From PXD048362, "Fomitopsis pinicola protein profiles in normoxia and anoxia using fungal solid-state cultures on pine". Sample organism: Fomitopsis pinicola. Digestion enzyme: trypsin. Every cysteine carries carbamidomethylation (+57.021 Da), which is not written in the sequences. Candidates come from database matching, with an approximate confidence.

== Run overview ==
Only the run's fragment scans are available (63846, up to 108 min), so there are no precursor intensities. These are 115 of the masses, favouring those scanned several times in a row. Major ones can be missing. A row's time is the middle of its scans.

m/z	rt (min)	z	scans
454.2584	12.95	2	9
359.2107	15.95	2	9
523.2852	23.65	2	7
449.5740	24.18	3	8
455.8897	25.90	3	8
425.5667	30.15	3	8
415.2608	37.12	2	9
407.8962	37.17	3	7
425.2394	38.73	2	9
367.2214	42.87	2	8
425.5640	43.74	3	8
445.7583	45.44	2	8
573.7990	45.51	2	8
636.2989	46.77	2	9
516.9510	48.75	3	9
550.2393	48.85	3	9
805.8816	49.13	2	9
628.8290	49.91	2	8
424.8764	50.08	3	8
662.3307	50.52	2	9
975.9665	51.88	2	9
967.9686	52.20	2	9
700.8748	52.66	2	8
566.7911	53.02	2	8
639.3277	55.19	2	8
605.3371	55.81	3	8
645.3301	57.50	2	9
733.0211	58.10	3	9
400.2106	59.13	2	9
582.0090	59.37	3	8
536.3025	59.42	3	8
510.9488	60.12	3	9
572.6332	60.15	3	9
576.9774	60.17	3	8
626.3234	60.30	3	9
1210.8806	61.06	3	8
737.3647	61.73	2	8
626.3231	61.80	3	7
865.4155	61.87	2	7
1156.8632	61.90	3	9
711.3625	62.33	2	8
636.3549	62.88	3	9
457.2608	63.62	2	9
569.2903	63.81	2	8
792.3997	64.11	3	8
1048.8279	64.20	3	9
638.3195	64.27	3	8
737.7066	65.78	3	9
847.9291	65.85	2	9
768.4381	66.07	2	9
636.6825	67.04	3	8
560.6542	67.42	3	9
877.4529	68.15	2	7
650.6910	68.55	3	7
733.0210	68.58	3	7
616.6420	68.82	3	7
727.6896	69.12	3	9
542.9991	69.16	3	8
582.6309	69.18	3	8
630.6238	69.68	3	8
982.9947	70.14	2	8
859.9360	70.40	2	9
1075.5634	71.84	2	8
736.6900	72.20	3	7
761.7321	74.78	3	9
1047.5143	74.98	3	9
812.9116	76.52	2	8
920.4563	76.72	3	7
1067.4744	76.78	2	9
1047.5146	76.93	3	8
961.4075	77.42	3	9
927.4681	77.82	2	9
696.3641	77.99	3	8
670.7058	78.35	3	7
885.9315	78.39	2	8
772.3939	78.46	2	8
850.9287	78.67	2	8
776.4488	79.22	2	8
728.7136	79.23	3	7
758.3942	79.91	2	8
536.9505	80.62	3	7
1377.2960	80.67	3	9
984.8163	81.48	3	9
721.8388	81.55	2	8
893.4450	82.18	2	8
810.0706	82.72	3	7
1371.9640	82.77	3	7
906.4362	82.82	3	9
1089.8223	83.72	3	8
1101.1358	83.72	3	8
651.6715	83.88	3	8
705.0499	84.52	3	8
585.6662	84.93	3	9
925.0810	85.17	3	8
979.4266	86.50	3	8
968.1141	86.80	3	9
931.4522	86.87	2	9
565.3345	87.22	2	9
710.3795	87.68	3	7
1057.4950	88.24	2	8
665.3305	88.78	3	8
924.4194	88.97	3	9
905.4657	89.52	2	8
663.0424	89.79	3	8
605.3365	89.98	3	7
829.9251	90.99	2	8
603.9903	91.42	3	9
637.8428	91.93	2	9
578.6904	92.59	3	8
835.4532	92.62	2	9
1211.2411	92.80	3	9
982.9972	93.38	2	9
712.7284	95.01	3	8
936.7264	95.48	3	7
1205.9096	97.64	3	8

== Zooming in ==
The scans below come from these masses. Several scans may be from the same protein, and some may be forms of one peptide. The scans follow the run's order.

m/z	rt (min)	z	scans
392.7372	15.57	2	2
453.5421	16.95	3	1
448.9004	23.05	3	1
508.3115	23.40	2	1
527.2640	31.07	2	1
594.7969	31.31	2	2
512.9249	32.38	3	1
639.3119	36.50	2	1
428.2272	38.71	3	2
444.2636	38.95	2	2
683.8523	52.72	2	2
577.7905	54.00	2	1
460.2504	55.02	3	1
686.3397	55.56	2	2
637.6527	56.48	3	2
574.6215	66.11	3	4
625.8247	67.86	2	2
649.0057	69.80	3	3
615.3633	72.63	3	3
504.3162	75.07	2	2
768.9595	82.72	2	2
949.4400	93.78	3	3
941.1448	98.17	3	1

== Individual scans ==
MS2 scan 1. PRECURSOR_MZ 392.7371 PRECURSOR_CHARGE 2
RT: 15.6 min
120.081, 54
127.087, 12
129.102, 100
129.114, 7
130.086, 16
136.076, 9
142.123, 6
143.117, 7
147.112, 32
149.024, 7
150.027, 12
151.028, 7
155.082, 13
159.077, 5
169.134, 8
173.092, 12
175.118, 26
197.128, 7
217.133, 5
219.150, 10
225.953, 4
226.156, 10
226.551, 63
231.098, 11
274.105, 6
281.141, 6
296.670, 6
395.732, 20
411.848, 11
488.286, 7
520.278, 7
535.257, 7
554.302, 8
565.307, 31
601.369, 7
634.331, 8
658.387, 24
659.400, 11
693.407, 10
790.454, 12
Proposed peptides: no peptide assigned

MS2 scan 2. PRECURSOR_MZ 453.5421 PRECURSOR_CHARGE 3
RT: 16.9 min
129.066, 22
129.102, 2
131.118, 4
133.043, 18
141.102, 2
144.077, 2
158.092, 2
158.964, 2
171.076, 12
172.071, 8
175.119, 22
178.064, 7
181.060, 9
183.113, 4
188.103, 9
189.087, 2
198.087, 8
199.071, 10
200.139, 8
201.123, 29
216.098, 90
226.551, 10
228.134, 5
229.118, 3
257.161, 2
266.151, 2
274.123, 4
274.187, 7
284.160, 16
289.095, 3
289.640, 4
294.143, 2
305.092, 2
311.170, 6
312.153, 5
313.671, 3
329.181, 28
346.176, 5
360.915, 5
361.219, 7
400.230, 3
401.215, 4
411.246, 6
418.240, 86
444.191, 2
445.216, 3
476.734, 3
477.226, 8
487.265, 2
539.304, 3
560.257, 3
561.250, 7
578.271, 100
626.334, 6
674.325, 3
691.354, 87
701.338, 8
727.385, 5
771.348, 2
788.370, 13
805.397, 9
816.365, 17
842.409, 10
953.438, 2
Proposed peptides: {"DLCQDTSQHVR": "probable, 90%"}
Ions assigned:
ion	m/z
a2	201.123
y1	175.119
imm. C(cam)	133.043
y7	842.409
y8-NH3++	477.226
y2	274.187
y3	411.246
y5	626.334
y6	727.385
y8-H2O++	476.734
y4	539.304
y5++	313.671
b2	229.118
y2-NH3	257.161
y1-NH3	158.092
y8-NH3	953.438
Looks chimeric with: TNLCGSVR, charge 2, m/z 453.73; its peaks: b2 216.098, b3 329.181, y3 361.219, y4 418.240, y5 578.271, y6 691.354, y7 805.397

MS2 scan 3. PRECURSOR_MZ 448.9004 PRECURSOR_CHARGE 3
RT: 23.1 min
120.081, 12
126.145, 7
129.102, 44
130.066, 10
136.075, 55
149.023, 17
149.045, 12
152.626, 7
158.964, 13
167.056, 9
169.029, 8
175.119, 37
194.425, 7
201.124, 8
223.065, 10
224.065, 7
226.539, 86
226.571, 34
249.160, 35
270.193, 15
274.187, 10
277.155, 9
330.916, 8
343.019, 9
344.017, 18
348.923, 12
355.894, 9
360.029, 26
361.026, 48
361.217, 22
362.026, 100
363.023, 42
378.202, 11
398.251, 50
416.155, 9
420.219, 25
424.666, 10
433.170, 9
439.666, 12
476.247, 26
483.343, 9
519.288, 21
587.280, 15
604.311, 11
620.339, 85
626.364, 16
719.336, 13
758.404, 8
Proposed peptides: {"RLQLDDQDSVR": "secure, 99%"}
Ions assigned:
ion	m/z
b3	398.251
y1	175.119
y4	476.247
y3	361.217
b5	626.364
b2	270.193
y5-NH3	587.280
y6	719.336
y5	604.311
y2	274.187

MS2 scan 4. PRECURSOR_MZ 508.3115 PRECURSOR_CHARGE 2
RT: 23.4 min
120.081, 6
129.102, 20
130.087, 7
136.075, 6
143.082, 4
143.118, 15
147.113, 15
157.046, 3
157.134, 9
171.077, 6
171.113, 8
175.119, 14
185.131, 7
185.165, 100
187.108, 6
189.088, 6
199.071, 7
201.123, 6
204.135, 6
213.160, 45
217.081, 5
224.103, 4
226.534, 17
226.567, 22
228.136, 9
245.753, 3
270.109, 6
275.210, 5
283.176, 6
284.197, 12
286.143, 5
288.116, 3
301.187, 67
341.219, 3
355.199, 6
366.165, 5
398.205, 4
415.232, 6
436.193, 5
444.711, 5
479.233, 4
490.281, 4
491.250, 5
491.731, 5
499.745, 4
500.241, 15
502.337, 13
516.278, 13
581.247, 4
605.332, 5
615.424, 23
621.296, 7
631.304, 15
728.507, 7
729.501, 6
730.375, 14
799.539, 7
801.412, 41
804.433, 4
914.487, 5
Proposed peptides: {"ESAIINLKK": "secure, 99%"}
Ions assigned:
ion	m/z
y5	615.424
y1-H2O	129.102
y1	147.113
y4	502.337
y6	728.507
y7	799.539
b2-H2O	199.071
y1-NH3	130.087
a2	189.088
b3-H2O	270.109
y2	275.210
b2	217.081
b3	288.116
Looks chimeric with: VIAVDTNPGK, charge 2, m/z 507.28; its peaks: y2 204.135, b2 213.160, b3 284.197, y3 301.187, y4 415.232, y5 516.278, y6 631.304, y7 730.375, y8 801.412

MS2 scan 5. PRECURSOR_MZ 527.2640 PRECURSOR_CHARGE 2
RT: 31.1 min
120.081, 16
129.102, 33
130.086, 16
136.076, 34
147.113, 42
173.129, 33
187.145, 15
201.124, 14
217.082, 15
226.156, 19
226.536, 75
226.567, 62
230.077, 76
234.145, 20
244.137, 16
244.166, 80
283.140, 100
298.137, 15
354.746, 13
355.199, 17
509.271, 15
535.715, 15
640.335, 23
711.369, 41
Proposed peptides: {"DNIATTGFSK": "secure, 99%"}
Ions assigned:
ion	m/z
b2	230.077
y1	147.113
y7	711.369
y1-H2O	129.102
y6	640.335
y2	234.145
imm. F	120.081
y1-NH3	130.086

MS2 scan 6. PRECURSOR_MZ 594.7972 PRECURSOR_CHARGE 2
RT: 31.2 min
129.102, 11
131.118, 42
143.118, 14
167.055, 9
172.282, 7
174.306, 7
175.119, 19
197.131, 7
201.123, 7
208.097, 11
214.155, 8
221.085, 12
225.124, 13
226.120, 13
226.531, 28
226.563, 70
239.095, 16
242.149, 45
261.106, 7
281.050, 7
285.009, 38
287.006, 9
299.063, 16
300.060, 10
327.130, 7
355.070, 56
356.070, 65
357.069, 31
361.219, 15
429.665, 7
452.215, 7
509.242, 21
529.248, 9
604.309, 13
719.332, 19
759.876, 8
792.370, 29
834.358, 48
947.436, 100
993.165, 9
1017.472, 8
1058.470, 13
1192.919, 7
Against scan 3, this peptide measures about 156.10 Da lighter. The peaks in common include that scan's y1, y3, y5 and y6. Shifted by that mass: that scan's b3 to 242.149 (b2 here).
Proposed peptides: {"LQLDDQDSVR": "secure, 99%"}
Ions assigned:
ion	m/z
y8	947.436
y7	834.358
b2	242.149
y6	719.332
y1	175.119
y3	361.219
b2-NH3	225.124
y5	604.309
y9-NH3	1058.470
y9-H2O++	529.248
a2	214.155

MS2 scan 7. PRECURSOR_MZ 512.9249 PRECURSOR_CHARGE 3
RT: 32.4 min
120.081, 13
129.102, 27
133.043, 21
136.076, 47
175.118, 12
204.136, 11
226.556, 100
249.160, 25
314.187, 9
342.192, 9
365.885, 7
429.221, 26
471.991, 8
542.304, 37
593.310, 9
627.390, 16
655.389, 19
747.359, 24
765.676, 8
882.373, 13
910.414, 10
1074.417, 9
Proposed peptides: {"RGQSLLCENFQGK": "secure, 99%"}
Ions assigned:
ion	m/z
b5	542.304
y1-H2O	129.102
b4	429.221
imm. C(cam)	133.043
b6	655.389
y7	882.373
imm. F	120.081
y2	204.136
y5	593.310
b3	342.192

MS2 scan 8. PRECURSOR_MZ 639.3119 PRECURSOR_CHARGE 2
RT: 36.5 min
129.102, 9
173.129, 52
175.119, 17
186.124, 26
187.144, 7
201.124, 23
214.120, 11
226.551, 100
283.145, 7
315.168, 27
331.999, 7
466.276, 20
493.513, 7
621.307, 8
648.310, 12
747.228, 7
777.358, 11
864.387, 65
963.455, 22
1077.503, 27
Proposed peptides: {"SLNVSECEIAR": "secure, 99%"}
Ions assigned:
ion	m/z
y7	864.387
a2	173.129
b3	315.168
y9	1077.503
int. NV-CO	186.124
b2	201.124
y8	963.455
y1	175.119
y5	648.310
y6	777.358
int. NV	214.120

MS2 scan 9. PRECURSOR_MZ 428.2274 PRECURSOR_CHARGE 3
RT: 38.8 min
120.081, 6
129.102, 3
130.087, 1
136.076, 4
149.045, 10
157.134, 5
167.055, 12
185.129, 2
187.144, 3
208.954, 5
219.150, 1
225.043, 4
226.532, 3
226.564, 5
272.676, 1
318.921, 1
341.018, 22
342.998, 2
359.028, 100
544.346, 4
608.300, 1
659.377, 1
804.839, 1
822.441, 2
Proposed peptides: {"ALEFYDPATKK": "probable, 90%"}
Ions assigned:
ion	m/z
imm. F	120.081
a2	157.134
imm. Y	136.076
y5	544.346
y1-H2O	129.102
b2	185.129
y7	822.441
y6	659.377
y5++	272.676
y1-NH3	130.087

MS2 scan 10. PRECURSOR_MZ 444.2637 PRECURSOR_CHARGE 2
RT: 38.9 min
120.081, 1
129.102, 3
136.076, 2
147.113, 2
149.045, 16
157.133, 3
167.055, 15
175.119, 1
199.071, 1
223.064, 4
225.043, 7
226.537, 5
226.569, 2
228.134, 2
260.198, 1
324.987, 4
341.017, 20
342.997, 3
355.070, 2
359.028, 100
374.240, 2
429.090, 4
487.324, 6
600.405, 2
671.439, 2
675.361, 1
Compared with scan 4, this peptide measures about 128.10 Da lighter. Shared peaks include scan 4's y1. Shifted by that mass: scan 4's y4 to 374.240 (y3 here), y5 to 487.324 (y4 here), y6 to 600.405 (y5 here), y7 to 671.439 (y6 here).
Proposed peptides: {"ESAIINLK": "probable, 90%"}
Ions assigned:
ion	m/z
y4	487.324
y1-H2O	129.102
y3	374.240
y1	147.113
y6	671.439
y5	600.405
y2	260.198
b2-H2O	199.071

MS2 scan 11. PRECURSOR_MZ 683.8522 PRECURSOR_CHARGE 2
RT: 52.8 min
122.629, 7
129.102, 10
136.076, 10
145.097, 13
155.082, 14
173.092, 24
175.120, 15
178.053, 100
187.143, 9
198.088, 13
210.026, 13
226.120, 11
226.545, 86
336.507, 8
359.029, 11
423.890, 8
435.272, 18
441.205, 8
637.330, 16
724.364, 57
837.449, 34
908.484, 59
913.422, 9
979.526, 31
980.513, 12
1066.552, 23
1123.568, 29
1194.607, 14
Proposed peptides: {"ATAGSAALSSDFIR": "secure, 99%"}
Ions assigned:
ion	m/z
y8	908.484
y6	724.364
y7	837.449
y9	979.526
y11	1123.568
b2	173.092
y10	1066.552
y3	435.272
y5	637.330
y1	175.120
y12	1194.607
b2-H2O	155.082
a2	145.097
b3-H2O	226.120
b6-H2O	441.205

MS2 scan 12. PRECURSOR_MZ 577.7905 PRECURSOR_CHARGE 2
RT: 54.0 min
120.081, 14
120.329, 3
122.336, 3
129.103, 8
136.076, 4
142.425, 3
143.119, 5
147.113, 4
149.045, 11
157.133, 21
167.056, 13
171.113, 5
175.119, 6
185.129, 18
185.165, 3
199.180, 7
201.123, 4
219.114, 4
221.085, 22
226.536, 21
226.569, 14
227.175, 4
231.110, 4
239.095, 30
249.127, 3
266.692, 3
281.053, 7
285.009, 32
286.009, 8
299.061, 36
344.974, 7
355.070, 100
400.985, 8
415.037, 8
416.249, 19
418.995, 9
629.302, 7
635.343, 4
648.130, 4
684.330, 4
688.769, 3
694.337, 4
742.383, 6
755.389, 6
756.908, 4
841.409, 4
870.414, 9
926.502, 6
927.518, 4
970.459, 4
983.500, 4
Relative to scan 9, the neutral mass is about 128.09 Da lighter. Recurring here: that scan's b2. Shifted by that mass: scan 9's y5 to 416.249 (y4 here), y7 to 694.337 (y6 here).
Proposed peptides: {"ALEFYDPATK": "secure, 99%"}
Ions assigned:
ion	m/z
a2	157.133
y4	416.249
b2	185.129
imm. F	120.081
y1-H2O	129.103
imm. Y	136.076
y8	970.459
y6	694.337
y7	841.409
y1	147.113

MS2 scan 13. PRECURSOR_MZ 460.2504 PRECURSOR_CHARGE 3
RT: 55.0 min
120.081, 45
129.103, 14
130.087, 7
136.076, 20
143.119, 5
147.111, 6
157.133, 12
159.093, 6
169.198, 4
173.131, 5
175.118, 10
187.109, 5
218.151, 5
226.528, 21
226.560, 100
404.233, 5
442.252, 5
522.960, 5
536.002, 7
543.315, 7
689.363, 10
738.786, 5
Proposed peptides: {"KLTEAFGVEWAK": "probable, 90%"}
Ions assigned:
ion	m/z
imm. F	120.081
y1-H2O	129.103
y6	689.363
b5	543.315
y1-NH3	130.087
imm. W	159.093
y1	147.111
y3	404.233
y2	218.151

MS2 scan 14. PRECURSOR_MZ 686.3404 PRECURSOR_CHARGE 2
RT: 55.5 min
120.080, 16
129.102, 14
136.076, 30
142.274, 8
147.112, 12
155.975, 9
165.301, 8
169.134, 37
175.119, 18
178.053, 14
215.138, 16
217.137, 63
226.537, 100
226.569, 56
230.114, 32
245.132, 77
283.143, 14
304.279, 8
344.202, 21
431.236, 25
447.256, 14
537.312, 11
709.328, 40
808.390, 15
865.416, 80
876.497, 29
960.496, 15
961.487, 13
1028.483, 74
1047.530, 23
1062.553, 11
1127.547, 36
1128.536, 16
Proposed peptides: {"LMVYGVYDNAAR": "secure, 99%"}
Ions assigned:
ion	m/z
y8	865.416
b2	245.132
y9	1028.483
a2	217.137
y6	709.328
y10	1127.547
imm. Y	136.076
y4	431.236
b3	344.202
y1	175.119
y7	808.390

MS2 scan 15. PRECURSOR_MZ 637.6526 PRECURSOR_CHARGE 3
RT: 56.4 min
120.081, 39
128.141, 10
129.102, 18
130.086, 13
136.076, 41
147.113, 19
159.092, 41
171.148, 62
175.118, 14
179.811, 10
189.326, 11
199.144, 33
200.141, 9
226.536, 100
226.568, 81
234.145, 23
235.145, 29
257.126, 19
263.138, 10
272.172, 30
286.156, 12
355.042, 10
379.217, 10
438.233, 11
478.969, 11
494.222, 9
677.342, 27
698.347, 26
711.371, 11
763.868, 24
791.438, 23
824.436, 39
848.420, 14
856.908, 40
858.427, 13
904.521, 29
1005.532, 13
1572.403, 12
Relative to scan 5, this peptide measures about 857.42 Da heavier. The peaks in common include that scan's y1, y2 and y7.
Proposed peptides: {"VVWMGERDNIATTGFSK": "secure, 99%"}
Ions assigned:
ion	m/z
a2	171.148
imm. W	159.092
y15++	856.908
imm. F	120.081
b2	199.144
y13++	698.347
y14++	763.868
y2	234.145
y1	147.113
y1-H2O	129.102
y1-NH3	130.086
b7	858.427
int. VW	286.156
y7	711.371
y4	438.233

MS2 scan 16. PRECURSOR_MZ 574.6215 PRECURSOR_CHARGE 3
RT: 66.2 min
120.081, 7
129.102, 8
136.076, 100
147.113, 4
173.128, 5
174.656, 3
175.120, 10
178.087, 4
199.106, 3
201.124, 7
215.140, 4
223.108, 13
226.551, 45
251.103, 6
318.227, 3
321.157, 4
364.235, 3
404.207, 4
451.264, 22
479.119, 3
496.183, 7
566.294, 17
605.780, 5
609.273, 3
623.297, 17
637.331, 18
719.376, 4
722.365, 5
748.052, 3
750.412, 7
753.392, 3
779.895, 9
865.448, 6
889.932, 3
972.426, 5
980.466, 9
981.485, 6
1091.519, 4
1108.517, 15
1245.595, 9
Proposed peptides: {"YSLIHQDDLADLYR": "secure, 99%"}
Ions assigned:
ion	m/z
imm. Y	136.076
y3	451.264
y5	637.331
y10++	623.297
y4	566.294
y9	1108.517
a2	223.108
y1	175.120
y8	980.466
y13++	779.895
y10	1245.595
int. SL	201.124
y6	750.412
b2	251.103
y7	865.448
int. SL-CO	173.128
b8	972.426
y2-NH3	321.157
y9-NH3	1091.519
int. LIH	364.235

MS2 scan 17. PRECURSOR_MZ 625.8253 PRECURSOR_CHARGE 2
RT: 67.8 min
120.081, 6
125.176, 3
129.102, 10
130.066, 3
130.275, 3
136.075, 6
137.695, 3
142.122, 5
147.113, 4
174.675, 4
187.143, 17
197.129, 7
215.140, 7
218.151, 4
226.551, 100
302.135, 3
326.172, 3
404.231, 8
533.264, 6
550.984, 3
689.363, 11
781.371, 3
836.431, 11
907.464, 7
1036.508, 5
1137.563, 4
Compared with scan 13, this peptide measures about 128.09 Da lighter. Recurring here: scan 13's y1, y2, y3 and y6.
Proposed peptides: {"LTEAFGVEWAK": "secure, 99%"}
Ions assigned:
ion	m/z
a2	187.143
y6	689.363
y7	836.431
y1-H2O	129.102
y3	404.231
b2	215.140
b2-H2O	197.129
y8	907.464
y4	533.264
imm. F	120.081
y9	1036.508
y2	218.151
y10	1137.563
y1	147.113
b3-H2O	326.172
int. TEA	302.135

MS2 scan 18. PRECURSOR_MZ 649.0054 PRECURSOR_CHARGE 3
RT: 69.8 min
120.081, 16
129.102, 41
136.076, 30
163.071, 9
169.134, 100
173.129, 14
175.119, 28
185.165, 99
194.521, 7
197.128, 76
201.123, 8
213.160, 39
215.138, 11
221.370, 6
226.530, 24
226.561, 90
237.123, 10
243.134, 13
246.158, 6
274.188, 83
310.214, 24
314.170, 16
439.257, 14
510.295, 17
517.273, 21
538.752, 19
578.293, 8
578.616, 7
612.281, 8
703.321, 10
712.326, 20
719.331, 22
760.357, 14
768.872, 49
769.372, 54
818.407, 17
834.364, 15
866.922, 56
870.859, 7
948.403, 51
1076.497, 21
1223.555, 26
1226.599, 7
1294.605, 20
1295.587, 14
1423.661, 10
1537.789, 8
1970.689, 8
Proposed peptides: {"VLPVLEAFKNDSDQDVR": "secure, 99%"}
Ions assigned:
ion	m/z
int. PV-CO	169.134
a2	185.165
y2	274.188
int. PV	197.128
y15++	866.922
y13++ isotope	769.372
y8	948.403
y13++	768.872
b2	213.160
y1	175.119
y10	1223.555
b3	310.214
y6	719.331
y9	1076.497
y4	517.273
y11	1294.605
y12++	712.326
y9++	538.752
int. PVLEA	510.295
y14++	818.407
imm. F	120.081
int. LEA	314.170
y7	834.364
y13-NH3++	760.357
int. PVLE	439.257
int. LE	243.134
int. LE-CO	215.138
y12	1423.661
y12-H2O++	703.321
y15+++	578.293
y10++	612.281

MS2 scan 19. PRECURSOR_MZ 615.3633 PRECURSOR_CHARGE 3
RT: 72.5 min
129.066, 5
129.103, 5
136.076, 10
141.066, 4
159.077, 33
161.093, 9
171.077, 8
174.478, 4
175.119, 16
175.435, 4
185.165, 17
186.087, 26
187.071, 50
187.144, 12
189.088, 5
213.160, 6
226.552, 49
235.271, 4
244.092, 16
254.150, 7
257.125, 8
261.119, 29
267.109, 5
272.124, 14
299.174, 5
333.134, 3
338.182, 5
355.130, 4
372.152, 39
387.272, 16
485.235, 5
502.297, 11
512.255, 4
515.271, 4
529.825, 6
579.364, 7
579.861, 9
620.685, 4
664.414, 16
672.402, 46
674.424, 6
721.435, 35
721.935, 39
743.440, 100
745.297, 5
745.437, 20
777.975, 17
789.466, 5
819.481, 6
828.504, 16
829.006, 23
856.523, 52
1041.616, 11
Proposed peptides: {"STTLNGIVIRPALLYGR": "secure, 99%"}
Ions assigned:
ion	m/z
y13++ isotope	721.935
y13++	721.435
y15++ isotope	829.006
y14++	777.975
y12++	664.414
y15++	828.504
y1	175.119
b3-H2O	272.124
y9-NH3	1041.616
imm. Y	136.076
a2	161.093
y10++ isotope	579.861
b2-H2O	171.077
y10++	579.364
y9++	529.825
y15-H2O++	819.481
b2	189.088
y7	789.466

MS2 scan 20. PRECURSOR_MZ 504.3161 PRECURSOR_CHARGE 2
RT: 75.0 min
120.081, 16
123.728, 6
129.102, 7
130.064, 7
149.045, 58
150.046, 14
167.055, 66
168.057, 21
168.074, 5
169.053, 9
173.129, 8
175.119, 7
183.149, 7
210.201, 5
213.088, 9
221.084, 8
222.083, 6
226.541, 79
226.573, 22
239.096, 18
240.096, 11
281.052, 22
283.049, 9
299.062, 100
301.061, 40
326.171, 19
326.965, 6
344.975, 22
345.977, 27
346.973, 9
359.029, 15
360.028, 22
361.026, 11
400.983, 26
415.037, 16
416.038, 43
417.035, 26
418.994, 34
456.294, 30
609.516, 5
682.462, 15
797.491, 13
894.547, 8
Proposed peptides: {"LPDLIPLAR": "probable, 90%"}
Ions assigned:
ion	m/z
y4	456.294
b3	326.171
y6	682.462
y7	797.491
y8	894.547
a2	183.149
y1	175.119

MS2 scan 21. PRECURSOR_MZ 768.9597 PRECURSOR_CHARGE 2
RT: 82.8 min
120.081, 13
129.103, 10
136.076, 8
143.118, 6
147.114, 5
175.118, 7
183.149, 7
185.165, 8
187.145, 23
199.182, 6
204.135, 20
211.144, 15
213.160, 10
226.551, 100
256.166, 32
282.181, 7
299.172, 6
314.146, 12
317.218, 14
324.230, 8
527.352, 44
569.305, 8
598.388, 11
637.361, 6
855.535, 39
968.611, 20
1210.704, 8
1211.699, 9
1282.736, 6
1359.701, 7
Proposed peptides: {"AALANQISGLAPLLGK": "secure, 99%"}
Ions assigned:
ion	m/z
y5	527.352
y9	855.535
b3	256.166
y2	204.135
y10	968.611
int. PL	211.144
y3	317.218
int. ANQ	314.146
y6	598.388
y1-H2O	129.103
y12 isotope	1211.699
int. PLL	324.230
y12	1210.704
b6	569.305
int. LAP	282.181
int. PL-CO	183.149
int. LAN	299.172
y1	147.114

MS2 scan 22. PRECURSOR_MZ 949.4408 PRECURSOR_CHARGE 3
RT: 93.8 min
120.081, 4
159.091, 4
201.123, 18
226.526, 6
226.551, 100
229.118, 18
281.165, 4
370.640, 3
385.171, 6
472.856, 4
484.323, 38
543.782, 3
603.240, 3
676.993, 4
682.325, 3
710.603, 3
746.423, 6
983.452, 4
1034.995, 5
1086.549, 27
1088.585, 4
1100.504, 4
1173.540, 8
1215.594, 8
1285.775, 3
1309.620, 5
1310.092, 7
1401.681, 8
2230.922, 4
Proposed peptides: {"VESSVFEGWGTEHWEPQDFDPVLR": "probable, 90%"}
Ions assigned:
ion	m/z
y4	484.323
y9	1086.549
a2	201.123
b2	229.118
y11	1401.681
y10	1215.594
y6	746.423
b4-H2O	385.171
y17++	1034.995
y22++	1309.620
imm. W	159.091
imm. F	120.081
b19-NH3	2230.922
y9++	543.782
int. PQDFD	603.240

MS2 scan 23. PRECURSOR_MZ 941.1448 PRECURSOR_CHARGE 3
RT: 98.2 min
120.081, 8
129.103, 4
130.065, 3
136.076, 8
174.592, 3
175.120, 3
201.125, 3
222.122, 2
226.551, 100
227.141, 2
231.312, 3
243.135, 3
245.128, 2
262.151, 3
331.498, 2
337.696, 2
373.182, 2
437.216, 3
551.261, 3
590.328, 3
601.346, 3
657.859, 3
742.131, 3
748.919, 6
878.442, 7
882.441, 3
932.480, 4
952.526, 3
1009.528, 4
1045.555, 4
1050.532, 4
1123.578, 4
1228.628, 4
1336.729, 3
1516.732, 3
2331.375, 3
Proposed peptides: unknown

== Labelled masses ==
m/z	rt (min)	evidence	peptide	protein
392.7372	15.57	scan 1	unknown	-
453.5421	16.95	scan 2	DLCQDTSQHVR	ARM repeat-containing protein (S8FSW9)
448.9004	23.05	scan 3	RLQLDDQDSVR	ARM repeat-containing protein (S8FSW9)
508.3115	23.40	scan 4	ESAIINLKK	ARM repeat-containing protein (S8FSW9)
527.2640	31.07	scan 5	DNIATTGFSK	Coronin (S8DUH9)
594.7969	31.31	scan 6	LQLDDQDSVR	ARM repeat-containing protein (S8FSW9)
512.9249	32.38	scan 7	RGQSLLCENFQGK	Enoyl reductase (ER) domain-containing protein (S8DXU9)
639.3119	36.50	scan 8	SLNVSECEIAR	Coronin (S8DUH9)
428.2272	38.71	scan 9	ALEFYDPATKK	Dipeptidyl peptidase 3 (A0A165PES1)
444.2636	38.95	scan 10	ESAIINLK	ARM repeat-containing protein (S8FSW9)
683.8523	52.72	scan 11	ATAGSAALSSDFIR	NAD-binding protein (S8G4H9)
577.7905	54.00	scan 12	ALEFYDPATK	Dipeptidyl peptidase 3 (A0A165PES1)
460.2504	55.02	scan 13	KLTEAFGVEWAK	ARM repeat-containing protein (S8FSW9)
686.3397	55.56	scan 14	LMVYGVYDNAAR	Enoyl reductase (ER) domain-containing protein (S8DXU9)
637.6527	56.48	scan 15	VVWMGERDNIATTGFSK	Coronin (S8DUH9)
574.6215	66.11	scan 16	YSLIHQDDLADLYR	NAD-binding protein (S8G4H9)
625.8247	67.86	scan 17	LTEAFGVEWAK	ARM repeat-containing protein (S8FSW9)
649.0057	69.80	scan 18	VLPVLEAFKNDSDQDVR	ARM repeat-containing protein (S8FSW9)
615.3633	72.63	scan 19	STTLNGIVIRPALLYGR	NAD-binding protein (S8G4H9)
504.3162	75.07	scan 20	LPDLIPLAR	Coronin (S8DUH9)
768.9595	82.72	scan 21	AALANQISGLAPLLGK	ARM repeat-containing protein (S8FSW9)
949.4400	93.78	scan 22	VESSVFEGWGTEHWEPQDFDPVLR	Coronin (S8DUH9)
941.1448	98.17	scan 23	unknown	-

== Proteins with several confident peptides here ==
- Scans 2, 3, 4, 6, 10, 13, 17, 18 and 21: 9 peptides of ARM repeat-containing protein (FOMPIDRAFT_1021981, S8FSW9, Fomitopsis schrenkii). These scans cover residues 212-222, 329-355, 457-476 and 562-578 of its 593 residues.
- Scans 5, 8, 15, 20 and 22: 5 peptides of Coronin (FOMPIDRAFT_1026006, S8DUH9, Fomitopsis schrenkii). These scans cover residues 78-86, 119-142, 241-257 and 338-348 of its 526 residues.
- Scans 7 and 14: 2 peptides of Enoyl reductase (ER) domain-containing protein (FOMPIDRAFT_1025056, S8DXU9, Fomitopsis schrenkii). These scans cover residues 100-112 and 263-274 of its 346 residues.
- Scans 9 and 12: 2 peptides of Dipeptidyl peptidase 3 (DAEQUDRAFT_728150, A0A165PES1, Daedalea quercina). These scans cover residues 545-555 of its 693 residues.
- Scans 11, 16 and 19: 3 peptides of NAD-binding protein (FOMPIDRAFT_69056, S8G4H9, Fomitopsis schrenkii). These scans cover residues 147-163, 190-203 and 293-306 of its 306 residues.